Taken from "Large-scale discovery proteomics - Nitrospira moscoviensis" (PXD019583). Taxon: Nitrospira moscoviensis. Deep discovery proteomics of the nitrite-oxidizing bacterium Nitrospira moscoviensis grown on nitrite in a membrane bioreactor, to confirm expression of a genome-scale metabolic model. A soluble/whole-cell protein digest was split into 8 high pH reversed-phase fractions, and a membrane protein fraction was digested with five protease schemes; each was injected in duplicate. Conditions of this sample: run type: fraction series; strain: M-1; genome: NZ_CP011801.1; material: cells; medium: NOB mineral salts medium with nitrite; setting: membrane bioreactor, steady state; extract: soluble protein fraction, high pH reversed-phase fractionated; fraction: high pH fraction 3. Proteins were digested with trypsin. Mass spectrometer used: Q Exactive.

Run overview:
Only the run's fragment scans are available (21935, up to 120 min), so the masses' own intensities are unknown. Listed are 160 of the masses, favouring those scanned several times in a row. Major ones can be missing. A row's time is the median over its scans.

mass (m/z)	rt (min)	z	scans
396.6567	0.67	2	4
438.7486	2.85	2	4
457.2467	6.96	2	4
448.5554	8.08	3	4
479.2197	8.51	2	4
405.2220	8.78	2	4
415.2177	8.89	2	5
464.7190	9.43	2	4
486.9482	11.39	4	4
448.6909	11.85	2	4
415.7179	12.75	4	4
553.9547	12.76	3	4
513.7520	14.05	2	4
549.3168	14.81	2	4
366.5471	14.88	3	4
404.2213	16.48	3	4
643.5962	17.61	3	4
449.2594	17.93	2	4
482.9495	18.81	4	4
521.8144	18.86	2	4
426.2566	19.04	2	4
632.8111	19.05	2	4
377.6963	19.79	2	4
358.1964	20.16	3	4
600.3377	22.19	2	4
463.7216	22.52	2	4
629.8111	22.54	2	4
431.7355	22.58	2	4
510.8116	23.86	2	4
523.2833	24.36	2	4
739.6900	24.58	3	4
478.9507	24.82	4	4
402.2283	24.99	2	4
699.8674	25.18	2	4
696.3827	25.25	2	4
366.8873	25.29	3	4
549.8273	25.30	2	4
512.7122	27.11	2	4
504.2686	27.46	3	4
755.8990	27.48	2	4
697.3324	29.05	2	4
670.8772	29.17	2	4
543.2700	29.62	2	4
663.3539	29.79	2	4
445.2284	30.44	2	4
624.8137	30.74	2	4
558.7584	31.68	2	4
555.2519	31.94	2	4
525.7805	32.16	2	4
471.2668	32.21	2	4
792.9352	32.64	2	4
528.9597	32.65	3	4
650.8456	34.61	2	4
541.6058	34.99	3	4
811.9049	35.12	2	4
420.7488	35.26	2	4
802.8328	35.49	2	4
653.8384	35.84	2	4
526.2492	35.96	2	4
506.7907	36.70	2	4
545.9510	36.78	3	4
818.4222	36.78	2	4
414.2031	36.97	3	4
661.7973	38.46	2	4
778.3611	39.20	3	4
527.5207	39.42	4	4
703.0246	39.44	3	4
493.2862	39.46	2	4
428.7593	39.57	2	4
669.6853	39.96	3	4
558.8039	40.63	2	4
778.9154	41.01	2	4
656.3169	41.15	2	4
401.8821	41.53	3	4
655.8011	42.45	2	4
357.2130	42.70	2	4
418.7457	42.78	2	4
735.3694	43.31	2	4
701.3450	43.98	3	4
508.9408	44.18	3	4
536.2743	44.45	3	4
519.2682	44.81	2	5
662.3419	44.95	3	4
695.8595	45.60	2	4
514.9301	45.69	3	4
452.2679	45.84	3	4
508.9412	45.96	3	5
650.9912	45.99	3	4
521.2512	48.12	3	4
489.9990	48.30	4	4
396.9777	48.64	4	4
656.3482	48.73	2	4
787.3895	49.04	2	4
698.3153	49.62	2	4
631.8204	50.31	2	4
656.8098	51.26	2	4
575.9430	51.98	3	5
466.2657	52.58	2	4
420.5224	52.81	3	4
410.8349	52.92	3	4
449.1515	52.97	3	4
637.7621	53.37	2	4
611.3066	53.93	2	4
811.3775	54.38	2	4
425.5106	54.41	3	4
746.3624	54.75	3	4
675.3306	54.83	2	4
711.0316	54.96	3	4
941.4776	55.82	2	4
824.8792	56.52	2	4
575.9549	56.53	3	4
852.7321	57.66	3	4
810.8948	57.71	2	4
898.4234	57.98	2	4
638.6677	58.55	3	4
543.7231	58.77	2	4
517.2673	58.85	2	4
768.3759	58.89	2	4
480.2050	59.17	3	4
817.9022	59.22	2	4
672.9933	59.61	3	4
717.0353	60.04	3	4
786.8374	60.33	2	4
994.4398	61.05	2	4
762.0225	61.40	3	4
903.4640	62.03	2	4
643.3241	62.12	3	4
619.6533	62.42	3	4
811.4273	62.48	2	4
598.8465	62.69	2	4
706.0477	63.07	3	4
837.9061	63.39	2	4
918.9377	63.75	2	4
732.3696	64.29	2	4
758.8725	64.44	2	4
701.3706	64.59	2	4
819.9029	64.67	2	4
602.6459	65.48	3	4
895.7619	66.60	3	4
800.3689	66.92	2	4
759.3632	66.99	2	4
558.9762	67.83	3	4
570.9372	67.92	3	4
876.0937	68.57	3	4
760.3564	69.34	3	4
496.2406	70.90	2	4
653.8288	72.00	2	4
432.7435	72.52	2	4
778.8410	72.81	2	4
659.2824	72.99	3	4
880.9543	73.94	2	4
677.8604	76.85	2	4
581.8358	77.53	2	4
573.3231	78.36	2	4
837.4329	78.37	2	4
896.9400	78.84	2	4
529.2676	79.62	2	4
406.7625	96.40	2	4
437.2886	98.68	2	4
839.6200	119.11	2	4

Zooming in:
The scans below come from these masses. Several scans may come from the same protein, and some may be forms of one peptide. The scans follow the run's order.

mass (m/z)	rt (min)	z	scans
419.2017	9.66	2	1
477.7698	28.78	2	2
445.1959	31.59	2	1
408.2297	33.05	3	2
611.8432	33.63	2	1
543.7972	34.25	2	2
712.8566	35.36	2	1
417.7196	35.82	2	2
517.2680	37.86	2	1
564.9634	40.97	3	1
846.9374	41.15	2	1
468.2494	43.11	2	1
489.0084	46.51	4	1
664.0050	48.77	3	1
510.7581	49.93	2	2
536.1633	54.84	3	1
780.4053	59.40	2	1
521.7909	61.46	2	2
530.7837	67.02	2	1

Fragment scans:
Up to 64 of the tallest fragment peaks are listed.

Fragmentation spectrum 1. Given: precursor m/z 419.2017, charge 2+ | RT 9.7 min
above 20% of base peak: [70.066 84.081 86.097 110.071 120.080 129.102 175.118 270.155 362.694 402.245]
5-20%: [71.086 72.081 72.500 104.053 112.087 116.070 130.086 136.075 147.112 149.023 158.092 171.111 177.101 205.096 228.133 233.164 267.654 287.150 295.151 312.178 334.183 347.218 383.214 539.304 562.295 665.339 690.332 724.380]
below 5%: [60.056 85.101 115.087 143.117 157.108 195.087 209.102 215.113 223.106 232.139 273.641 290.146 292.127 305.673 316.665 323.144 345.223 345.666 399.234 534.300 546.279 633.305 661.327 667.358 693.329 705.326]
What it could be:
  FGSYAHR (prob. 99%)
Assignments:
immonium H	110.071
immonium R-NH3	112.087
immonium F	120.080
immonium Y	136.075
y1-H2O	157.108
y1-NH3	158.092
y1	175.118
a2	177.101
b2	205.096
y4 2+	273.641
b3	292.127
y2-NH3	295.151
y2	312.178
b6-H2O 2+	323.144
y6 2+	345.666
y3	383.214
y4	546.279
y5	633.305
y6	690.332

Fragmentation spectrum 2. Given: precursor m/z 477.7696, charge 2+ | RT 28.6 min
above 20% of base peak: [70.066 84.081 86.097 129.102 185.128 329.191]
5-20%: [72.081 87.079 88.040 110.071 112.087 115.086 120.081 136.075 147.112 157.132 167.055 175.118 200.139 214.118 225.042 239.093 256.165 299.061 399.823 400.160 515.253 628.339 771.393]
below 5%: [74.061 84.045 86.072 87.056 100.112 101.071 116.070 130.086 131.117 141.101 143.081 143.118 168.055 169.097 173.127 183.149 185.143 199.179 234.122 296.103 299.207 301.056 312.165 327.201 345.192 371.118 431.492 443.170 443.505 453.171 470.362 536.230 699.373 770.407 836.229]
What it could be:
  LAAALADPGR (prob. 99%)
Assignments:
immonium P	70.066
immonium L/I	86.097
immonium D	88.040
immonium R-NH3	112.087
int AA-CO	115.086
int AA	143.081
a2	157.132
y1	175.118
b2	185.128
int AAA	214.118
b3	256.165
a4	299.207
y3-NH3	312.165
b4	327.201
y3	329.191
y5	515.253
y6	628.339
y7	699.373
y8	770.407

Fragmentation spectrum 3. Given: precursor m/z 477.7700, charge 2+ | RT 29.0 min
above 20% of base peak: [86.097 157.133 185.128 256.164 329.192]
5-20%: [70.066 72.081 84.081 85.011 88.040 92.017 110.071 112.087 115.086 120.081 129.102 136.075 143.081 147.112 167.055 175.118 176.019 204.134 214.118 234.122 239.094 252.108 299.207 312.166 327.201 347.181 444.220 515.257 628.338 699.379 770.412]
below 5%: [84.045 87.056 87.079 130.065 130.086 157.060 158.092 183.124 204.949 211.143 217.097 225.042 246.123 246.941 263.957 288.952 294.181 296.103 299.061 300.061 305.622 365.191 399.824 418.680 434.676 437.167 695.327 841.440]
The same precursor as scan 2 and at about the same time. The peaks in common include that scan's b3, b4, y1, y3, y5, y6, y7 and y8.
What it could be:
  LAAALADPGR (prob. 99%)
Assignments:
immonium P	70.066
immonium L/I	86.097
immonium D	88.040
immonium R-NH3	112.087
int AA-CO	115.086
int AA	143.081
a2	157.133
y1-NH3	158.092
y1	175.118
b2	185.128
int AAA	214.118
b3	256.164
a4	299.207
y3-NH3	312.166
b4	327.201
y3	329.192
y4	444.220
y5	515.257
y6	628.338
y7	699.379
y8	770.412

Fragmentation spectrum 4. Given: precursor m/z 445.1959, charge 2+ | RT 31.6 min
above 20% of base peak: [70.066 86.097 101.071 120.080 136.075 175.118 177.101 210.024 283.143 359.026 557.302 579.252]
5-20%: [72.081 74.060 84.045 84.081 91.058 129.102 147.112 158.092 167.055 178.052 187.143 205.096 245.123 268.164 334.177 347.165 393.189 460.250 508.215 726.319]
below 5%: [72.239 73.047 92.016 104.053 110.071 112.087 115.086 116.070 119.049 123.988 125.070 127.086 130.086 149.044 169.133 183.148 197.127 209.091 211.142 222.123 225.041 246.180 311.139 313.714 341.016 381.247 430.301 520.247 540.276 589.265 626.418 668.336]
What it could be:
  YFADMSR (prob. 99%)
Assignments:
immonium M	104.053
immonium R-NH3	112.087
immonium F	120.080
immonium Y	136.075
y1-NH3	158.092
y1	175.118
y2-NH3	245.123
a2	283.143
b2	311.139
y3	393.189
y4	508.215
y5	579.252
y6	726.319

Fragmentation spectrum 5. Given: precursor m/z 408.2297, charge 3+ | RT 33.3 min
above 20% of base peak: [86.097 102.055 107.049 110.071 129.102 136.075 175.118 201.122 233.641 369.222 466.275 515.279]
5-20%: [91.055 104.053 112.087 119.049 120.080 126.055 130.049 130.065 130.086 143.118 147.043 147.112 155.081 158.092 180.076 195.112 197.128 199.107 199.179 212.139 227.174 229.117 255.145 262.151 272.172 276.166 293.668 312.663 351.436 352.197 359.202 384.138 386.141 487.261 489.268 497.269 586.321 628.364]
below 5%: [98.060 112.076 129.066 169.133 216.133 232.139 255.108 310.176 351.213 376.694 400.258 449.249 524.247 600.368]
What it could be:
  KSLADLEPPPR (prob. 99%)
Assignments:
immonium L/I	86.097
immonium E	102.055
immonium R-NH3	112.087
y1-NH3	158.092
y1	175.118
int PP	195.112
b2-NH3	199.107
int SL	201.122
b2	216.133
int DL	229.117
y4 2+	233.641
y2-NH3	255.145
y2	272.172
y3-H2O	351.213
y3-NH3	352.197
y3	369.222
b4	400.258
y4-NH3	449.249
y4	466.275
b5-H2O	497.269
b5	515.279
a6	600.368
b6	628.364

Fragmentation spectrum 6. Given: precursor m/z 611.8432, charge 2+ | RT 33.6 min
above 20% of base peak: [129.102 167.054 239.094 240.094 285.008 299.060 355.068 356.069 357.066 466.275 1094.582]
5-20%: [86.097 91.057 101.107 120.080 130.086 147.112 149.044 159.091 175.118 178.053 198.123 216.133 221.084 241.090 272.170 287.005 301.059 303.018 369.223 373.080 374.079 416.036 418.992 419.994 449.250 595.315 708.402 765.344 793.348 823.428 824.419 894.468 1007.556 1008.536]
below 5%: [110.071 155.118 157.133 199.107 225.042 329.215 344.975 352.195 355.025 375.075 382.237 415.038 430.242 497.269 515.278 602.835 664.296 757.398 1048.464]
The same neutral mass as scan 5, in a different charge state and at about the same time. Shared peaks include that scan's b2, b5, y1, y2, y3 and y4.
What it could be:
  KSLADLEPPPR (prob. 99%)
Assignments:
immonium L/I	86.097
a1	101.107
y1	175.118
b2-H2O	198.123
b2-NH3	199.107
b2	216.133
y2	272.170
b3	329.215
y3-NH3	352.195
y3	369.223
y4-NH3	449.250
y4	466.275
b5-H2O	497.269
b5	515.278
y5	595.315
precursor-H2O 2+	602.835
y6	708.402
b7	757.398
y7	823.428
y8	894.468
y9	1007.556
y10	1094.582

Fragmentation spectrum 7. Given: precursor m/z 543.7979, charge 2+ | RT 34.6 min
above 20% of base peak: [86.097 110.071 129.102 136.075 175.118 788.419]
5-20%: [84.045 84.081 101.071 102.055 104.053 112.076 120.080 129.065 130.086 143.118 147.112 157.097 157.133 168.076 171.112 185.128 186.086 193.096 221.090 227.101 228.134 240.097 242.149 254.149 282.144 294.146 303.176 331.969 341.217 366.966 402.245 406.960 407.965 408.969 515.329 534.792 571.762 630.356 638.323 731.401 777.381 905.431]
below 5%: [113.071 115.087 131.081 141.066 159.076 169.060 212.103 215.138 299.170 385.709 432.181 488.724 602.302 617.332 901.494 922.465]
What it could be:
  QGIGTDIVQR (prob. 99%)
Assignments:
immonium Q-NH3	84.045
immonium L/I	86.097
a1	101.071
b2-H2O	168.076
b2-NH3	169.060
y1	175.118
b2	186.086
int GIG	228.134
b3-NH3	282.144
b3	299.170
y2	303.176
int IVQ	341.217
y7-H2O 2+	385.709
y3	402.245
y4	515.329
precursor-H2O 2+	534.792
y5	630.356
y6	731.401
y7	788.419

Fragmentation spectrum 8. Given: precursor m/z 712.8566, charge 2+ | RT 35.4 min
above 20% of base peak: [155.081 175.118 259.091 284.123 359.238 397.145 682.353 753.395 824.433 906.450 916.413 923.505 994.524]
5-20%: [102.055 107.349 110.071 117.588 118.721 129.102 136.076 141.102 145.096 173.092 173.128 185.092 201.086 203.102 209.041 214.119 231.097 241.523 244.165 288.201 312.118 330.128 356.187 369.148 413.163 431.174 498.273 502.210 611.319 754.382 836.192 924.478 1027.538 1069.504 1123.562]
What it could be:
  ATEEAVAAAHDALR (prob. 99%)
Assignments:
immonium E	102.055
immonium H	110.071
a2	145.096
b2-H2O	155.081
b2	173.092
y1	175.118
int EA	201.086
int TE-CO	203.102
int AAA	214.119
int TE	231.097
int EE	259.091
b3-H2O	284.123
y2	288.201
int EEA-H2O	312.118
int EEA	330.128
y3	359.238
b4-H2O	413.163
b4	431.174
b5	502.210
y5	611.319
y6	682.353
y7	753.395
y8	824.433
y9	923.505
y10	994.524

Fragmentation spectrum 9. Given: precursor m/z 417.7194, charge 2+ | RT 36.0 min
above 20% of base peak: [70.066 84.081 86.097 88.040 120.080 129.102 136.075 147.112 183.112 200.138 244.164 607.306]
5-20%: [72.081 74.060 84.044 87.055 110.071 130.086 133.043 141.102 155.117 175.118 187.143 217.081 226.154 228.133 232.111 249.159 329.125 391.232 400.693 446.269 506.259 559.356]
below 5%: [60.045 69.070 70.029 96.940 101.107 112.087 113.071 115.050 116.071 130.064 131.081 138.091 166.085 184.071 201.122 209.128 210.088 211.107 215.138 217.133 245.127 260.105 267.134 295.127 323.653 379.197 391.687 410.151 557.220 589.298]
What it could be:
  NLTDFPK (prob. 99%)
Assignments:
immonium P	70.066
immonium T	74.060
immonium K-NH3	84.081
immonium L/I	86.097
a1	87.055
immonium D	88.040
immonium K	101.107
immonium F	120.080
y1-H2O	129.102
y1-NH3	130.086
y1	147.112
int LT-CO	187.143
a2	200.138
b2-NH3	211.107
int LT	215.138
int TD	217.081
int FP-CO	217.133
y2-H2O	226.154
b2	228.133
y2	244.164
int FP	245.127
y3	391.232
y4	506.259
y5-H2O	589.298
y5	607.306

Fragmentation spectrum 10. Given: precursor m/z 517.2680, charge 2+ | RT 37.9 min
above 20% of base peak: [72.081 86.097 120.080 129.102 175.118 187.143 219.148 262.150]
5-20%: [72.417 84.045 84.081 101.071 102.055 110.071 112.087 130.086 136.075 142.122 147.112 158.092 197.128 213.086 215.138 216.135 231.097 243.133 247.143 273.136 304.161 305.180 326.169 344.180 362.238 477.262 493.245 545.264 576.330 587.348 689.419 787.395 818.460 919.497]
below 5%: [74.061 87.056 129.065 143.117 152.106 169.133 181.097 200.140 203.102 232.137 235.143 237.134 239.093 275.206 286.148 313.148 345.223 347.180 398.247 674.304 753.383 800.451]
What it could be:
  FVLEPADSR (prob. 98%)
Assignments:
immonium V	72.081
immonium E-H2O	84.045
immonium L/I	86.097
immonium E	102.055
immonium R-NH3	112.087
immonium F	120.080
y1-NH3	158.092
y1	175.118
int LE-CO	215.138
a2	219.148
int LE	243.133
b2	247.143
y2	262.150
y5 2+	273.136
y5	545.264
y6	674.304
y7	787.395

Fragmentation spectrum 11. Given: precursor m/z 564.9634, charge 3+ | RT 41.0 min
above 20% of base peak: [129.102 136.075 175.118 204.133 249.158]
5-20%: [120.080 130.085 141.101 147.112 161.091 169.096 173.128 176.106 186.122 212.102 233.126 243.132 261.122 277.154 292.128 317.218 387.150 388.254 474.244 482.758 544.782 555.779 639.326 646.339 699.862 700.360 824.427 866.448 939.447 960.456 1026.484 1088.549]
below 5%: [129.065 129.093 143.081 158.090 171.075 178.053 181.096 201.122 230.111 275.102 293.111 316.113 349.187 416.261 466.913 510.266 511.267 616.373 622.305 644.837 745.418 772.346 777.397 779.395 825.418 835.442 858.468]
What it could be:
  LYQTVKDAQEEAIGK (prob. 99%)
Assignments:
y1-H2O	129.102
y1-NH3	130.085
immonium Y	136.075
y1	147.112
int TV-CO	173.128
y2-H2O	186.122
int TV	201.122
y2	204.133
int QT-H2O	212.102
int QT	230.111
a2	249.158
b2	277.154
int YQ	292.128
y3	317.218
int QEE	387.150
y4	388.254
y10 2+	544.782
y12 2+	644.837
y6	646.339
y13-H2O 2+	699.862
y13-NH3 2+	700.360
y9	960.456
y10	1088.549

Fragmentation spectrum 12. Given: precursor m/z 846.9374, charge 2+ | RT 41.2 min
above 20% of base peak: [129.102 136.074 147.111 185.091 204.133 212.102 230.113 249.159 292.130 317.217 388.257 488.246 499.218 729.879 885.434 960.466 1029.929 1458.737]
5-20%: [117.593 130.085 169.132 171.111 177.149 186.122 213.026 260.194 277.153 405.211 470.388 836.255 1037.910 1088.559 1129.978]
Same neutral mass as scan 11, in a different charge state and at about the same time. The peaks in common include scan 11's b2, y1, y2, y3, y4, y9 and y10.
What it could be:
  LYQTVKDAQEEAIGK (prob. 99%)
Assignments:
y1-H2O	129.102
y1-NH3	130.085
immonium Y	136.074
y1	147.111
int IG	171.111
y2-H2O	186.122
y2	204.133
int QT-H2O	212.102
int QT	230.113
a2	249.159
b2	277.153
int YQ	292.130
y3	317.217
y4	388.257
b3	405.211
b4-H2O	488.246
y9	960.466
y10	1088.559

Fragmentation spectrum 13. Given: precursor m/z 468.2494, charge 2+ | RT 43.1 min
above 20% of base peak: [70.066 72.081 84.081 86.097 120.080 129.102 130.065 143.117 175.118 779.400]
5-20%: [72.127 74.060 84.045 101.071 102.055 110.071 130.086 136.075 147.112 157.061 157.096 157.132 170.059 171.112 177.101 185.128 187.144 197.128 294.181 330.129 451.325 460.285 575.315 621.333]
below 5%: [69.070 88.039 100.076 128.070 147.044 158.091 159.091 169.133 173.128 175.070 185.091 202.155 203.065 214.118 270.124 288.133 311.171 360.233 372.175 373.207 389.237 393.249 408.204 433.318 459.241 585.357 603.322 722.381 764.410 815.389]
What it could be:
  GVGFDTALR (prob. 99%)
Assignments:
immonium V	72.081
immonium T	74.060
immonium L/I	86.097
immonium D	88.039
immonium F	120.080
a2	129.102
b2	157.096
int AL-CO	157.132
y1-NH3	158.091
y1	175.118
int AL	185.128
b3	214.118
precursor-H2O 2+	459.241
y4	460.285
y5	575.315
y6	722.381
y7	779.400

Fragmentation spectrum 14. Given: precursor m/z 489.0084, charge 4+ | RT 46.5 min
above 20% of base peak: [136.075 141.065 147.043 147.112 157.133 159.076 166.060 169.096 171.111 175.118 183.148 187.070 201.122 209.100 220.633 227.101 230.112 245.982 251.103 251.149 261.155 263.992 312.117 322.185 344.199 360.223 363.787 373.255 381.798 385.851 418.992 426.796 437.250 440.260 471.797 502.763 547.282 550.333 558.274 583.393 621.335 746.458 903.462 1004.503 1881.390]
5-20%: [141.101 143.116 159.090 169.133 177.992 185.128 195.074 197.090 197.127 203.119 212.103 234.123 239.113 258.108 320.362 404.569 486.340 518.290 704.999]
What it could be:
  IHAIEGVTQTDTHLVYR (prob. 99%)
Assignments:
immonium Y	136.075
y1	175.118
b2	251.149
b3	322.185
y5 2+	344.199
y3	437.250
y8 2+	502.763
y4	550.333
y9-NH3 2+	558.274
b6	621.335
y7	903.462
y8	1004.503

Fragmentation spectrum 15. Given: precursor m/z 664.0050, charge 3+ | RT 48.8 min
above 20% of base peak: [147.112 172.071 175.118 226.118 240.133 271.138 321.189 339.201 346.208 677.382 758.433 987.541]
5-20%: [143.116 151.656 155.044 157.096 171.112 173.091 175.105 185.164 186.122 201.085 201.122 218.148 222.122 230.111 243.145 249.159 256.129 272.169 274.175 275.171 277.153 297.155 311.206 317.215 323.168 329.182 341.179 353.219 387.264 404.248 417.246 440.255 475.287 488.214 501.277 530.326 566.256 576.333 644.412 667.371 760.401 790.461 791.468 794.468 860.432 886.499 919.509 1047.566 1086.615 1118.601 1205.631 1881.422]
What it could be:
  GNVAEADKSAQEITTASGLK (prob. 99%)
Assignments:
y1	147.112
b2-NH3	155.044
b2	172.071
a3	243.145
b3	271.138
y3	317.215
int ASGL	329.182
y7 2+	339.201
y4	404.248
y5	475.287
y6	576.333
y13 2+	667.371
y7	677.382
y15 2+	760.401
y8	790.461
y17 2+	860.432
y9	919.509
y10	1047.566
y11	1118.601
y12	1205.631

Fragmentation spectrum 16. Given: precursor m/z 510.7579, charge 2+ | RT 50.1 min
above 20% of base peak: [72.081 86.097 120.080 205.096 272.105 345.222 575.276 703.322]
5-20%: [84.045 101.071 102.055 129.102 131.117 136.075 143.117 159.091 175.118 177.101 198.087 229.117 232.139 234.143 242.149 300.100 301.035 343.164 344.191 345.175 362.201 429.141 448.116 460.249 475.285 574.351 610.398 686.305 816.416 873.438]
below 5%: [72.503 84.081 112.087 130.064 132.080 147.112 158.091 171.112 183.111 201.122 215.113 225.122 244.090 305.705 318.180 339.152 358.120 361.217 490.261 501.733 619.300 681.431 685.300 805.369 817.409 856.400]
What it could be:
  FGLQDDLGR (prob. 99%)
Assignments:
immonium Q-NH3	84.045
immonium L/I	86.097
immonium Q	101.071
immonium R-NH3	112.087
immonium F	120.080
int GL-CO	143.117
y1-NH3	158.091
int GL	171.112
y1	175.118
a2	177.101
int DL-CO	201.122
b2	205.096
y2-NH3	215.113
int DL	229.117
y2	232.139
int LQ	242.149
int QD	244.090
b3	318.180
y6-H2O 2+	343.164
y3	345.222
y4	460.249
y5	575.276
y6-NH3	686.305
y7	816.416
y8	873.438

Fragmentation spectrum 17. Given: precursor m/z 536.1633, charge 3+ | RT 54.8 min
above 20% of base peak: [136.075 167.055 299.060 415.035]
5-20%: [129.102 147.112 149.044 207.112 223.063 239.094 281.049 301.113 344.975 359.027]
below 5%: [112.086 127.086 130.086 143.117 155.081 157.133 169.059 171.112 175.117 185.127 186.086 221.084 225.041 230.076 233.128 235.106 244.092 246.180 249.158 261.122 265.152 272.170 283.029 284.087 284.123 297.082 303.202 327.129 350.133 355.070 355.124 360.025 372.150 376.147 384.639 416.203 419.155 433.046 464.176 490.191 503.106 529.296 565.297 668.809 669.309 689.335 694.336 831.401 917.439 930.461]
What it could be: none found

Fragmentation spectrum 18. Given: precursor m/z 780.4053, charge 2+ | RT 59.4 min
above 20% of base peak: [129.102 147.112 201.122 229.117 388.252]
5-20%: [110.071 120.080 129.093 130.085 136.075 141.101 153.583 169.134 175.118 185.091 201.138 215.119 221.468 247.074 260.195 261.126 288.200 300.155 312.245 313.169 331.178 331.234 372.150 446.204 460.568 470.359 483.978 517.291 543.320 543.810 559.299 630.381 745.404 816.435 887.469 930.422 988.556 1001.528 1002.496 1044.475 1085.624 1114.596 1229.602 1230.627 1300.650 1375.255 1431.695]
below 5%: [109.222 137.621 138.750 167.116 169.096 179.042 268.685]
What it could be:
  KMADLNAADLEGAIK (prob. 99%)
Assignments:
y1-H2O	129.102
y1-NH3	130.085
y1	147.112
y2	260.195
int ADL	300.155
b3-H2O	313.169
b3	331.178
y3	331.234
int NAAD	372.150
y4	388.252
b4	446.204
y5	517.291
b5	559.299
y6	630.381
y7	745.404
y8	816.435
y9	887.469
b9	930.422
y10	1001.528
y11	1114.596
b12	1229.602
y13	1300.650
y14	1431.695

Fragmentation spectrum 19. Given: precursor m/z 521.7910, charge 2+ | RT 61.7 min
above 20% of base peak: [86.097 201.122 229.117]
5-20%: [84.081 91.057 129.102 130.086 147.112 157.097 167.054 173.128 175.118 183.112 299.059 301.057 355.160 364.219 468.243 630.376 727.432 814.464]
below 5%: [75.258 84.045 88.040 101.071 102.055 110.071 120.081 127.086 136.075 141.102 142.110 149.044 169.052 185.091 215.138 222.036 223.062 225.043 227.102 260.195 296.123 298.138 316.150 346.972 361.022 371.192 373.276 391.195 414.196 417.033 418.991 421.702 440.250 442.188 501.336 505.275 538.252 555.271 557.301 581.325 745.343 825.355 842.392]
What it could be:
  DLSPEQLLK (prob. 99%)
Assignments:
immonium E-H2O	84.045
immonium K-NH3	84.081
immonium L/I	86.097
a1	88.040
immonium Q	101.071
immonium E	102.055
y1-H2O	129.102
y1-NH3	130.086
y1	147.112
int SP-CO	157.097
int SP	185.091
a2	201.122
int PE	227.102
b2	229.117
y2	260.195
b3-H2O	298.138
b3	316.150
int PEQ	355.160
y6 2+	364.219
int EQL	371.192
y3	373.276
int SPEQ	442.188
int PEQL	468.243
y4	501.336
int PEQLL	581.325
y5	630.376
y6	727.432
y7	814.464

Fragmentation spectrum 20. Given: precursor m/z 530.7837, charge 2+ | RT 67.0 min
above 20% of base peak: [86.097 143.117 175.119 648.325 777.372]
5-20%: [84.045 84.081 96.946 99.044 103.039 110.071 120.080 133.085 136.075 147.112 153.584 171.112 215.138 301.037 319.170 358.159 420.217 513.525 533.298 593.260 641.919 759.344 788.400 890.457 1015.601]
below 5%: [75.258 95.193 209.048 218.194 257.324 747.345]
What it could be:
  GILEDLTGSR (prob. 99%)
Assignments:
immonium E-H2O	84.045
immonium L/I	86.097
a2	143.117
b2	171.112
y1	175.119
int LT	215.138
y3	319.170
int LED	358.159
y4	420.217
y5	533.298
y6	648.325
y7	777.372
y8	890.457

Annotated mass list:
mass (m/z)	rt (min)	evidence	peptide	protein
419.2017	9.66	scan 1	FGSYAHR	Uncharacterized protein (A0A0K2GIT5)
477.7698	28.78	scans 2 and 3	LAAALADPGR	cfp
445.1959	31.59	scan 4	YFADMSR	pepP
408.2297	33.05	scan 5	KSLADLEPPPR	Transcriptional regulator, LuxR family (A0A0K2GIR6)
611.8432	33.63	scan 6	KSLADLEPPPR	Transcriptional regulator, LuxR family (A0A0K2GIR6)
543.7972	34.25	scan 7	QGIGTDIVQR	N-acetyltransferase, GCN5-related (A0A0K2G712)
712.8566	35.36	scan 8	ATEEAVAAAHDALR	pepP
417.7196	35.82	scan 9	NLTDFPK	pepP
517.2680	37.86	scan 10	FVLEPADSR	Uncharacterized protein (A0A0K2GIT5)
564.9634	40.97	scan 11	LYQTVKDAQEEAIGK	pepP
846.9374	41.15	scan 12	LYQTVKDAQEEAIGK	pepP
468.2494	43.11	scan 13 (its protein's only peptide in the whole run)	GVGFDTALR	Carboxypeptidase regulatory-like domain-containing protein (A0A0K2GHM8) (rests on one peptide)
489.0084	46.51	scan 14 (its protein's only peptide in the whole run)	IHAIEGVTQTDTHLVYR	Putative Transcriptional regulator, AsnC family (Modular protein) (A0A0K2GAG5) (rests on one peptide)
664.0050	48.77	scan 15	GNVAEADKSAQEITTASGLK	fbp
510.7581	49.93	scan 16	FGLQDDLGR	cfp
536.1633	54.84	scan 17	not assigned	-
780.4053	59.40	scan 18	KMADLNAADLEGAIK	rplK
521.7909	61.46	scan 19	DLSPEQLLK	N-acetyltransferase, GCN5-related (A0A0K2G712)
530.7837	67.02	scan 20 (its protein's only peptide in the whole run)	GILEDLTGSR	Putative Polysaccharide deacetylase (A0A0K2GFR6) (rests on one peptide)

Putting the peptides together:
- Scans 1 and 10: 2 peptides of Uncharacterized protein (NITMOv2_4145, A0A0K2GIT5). These scans cover residues 66-72 and 86-94 of its 458 residues.
- Scans 2, 3 and 16: 2 peptides of Pyruvate decarboxylase (cfp, A0A0K2GF34). These scans cover residues 221-229 and 509-518 of its 551 residues.
- Scans 4, 8, 9, 11 and 12: 4 peptides of Xaa-Pro aminopeptidase (pepP, A0A0K2GFL6). These scans cover residues 153-166, 243-249, 263-277 and 372-378 of its 383 residues.
- Scans 7 and 19: 2 peptides of N-acetyltransferase, GCN5-related (NITMOv2_0305, A0A0K2G712). These scans cover residues 16-24 and 87-96 of its 143 residues.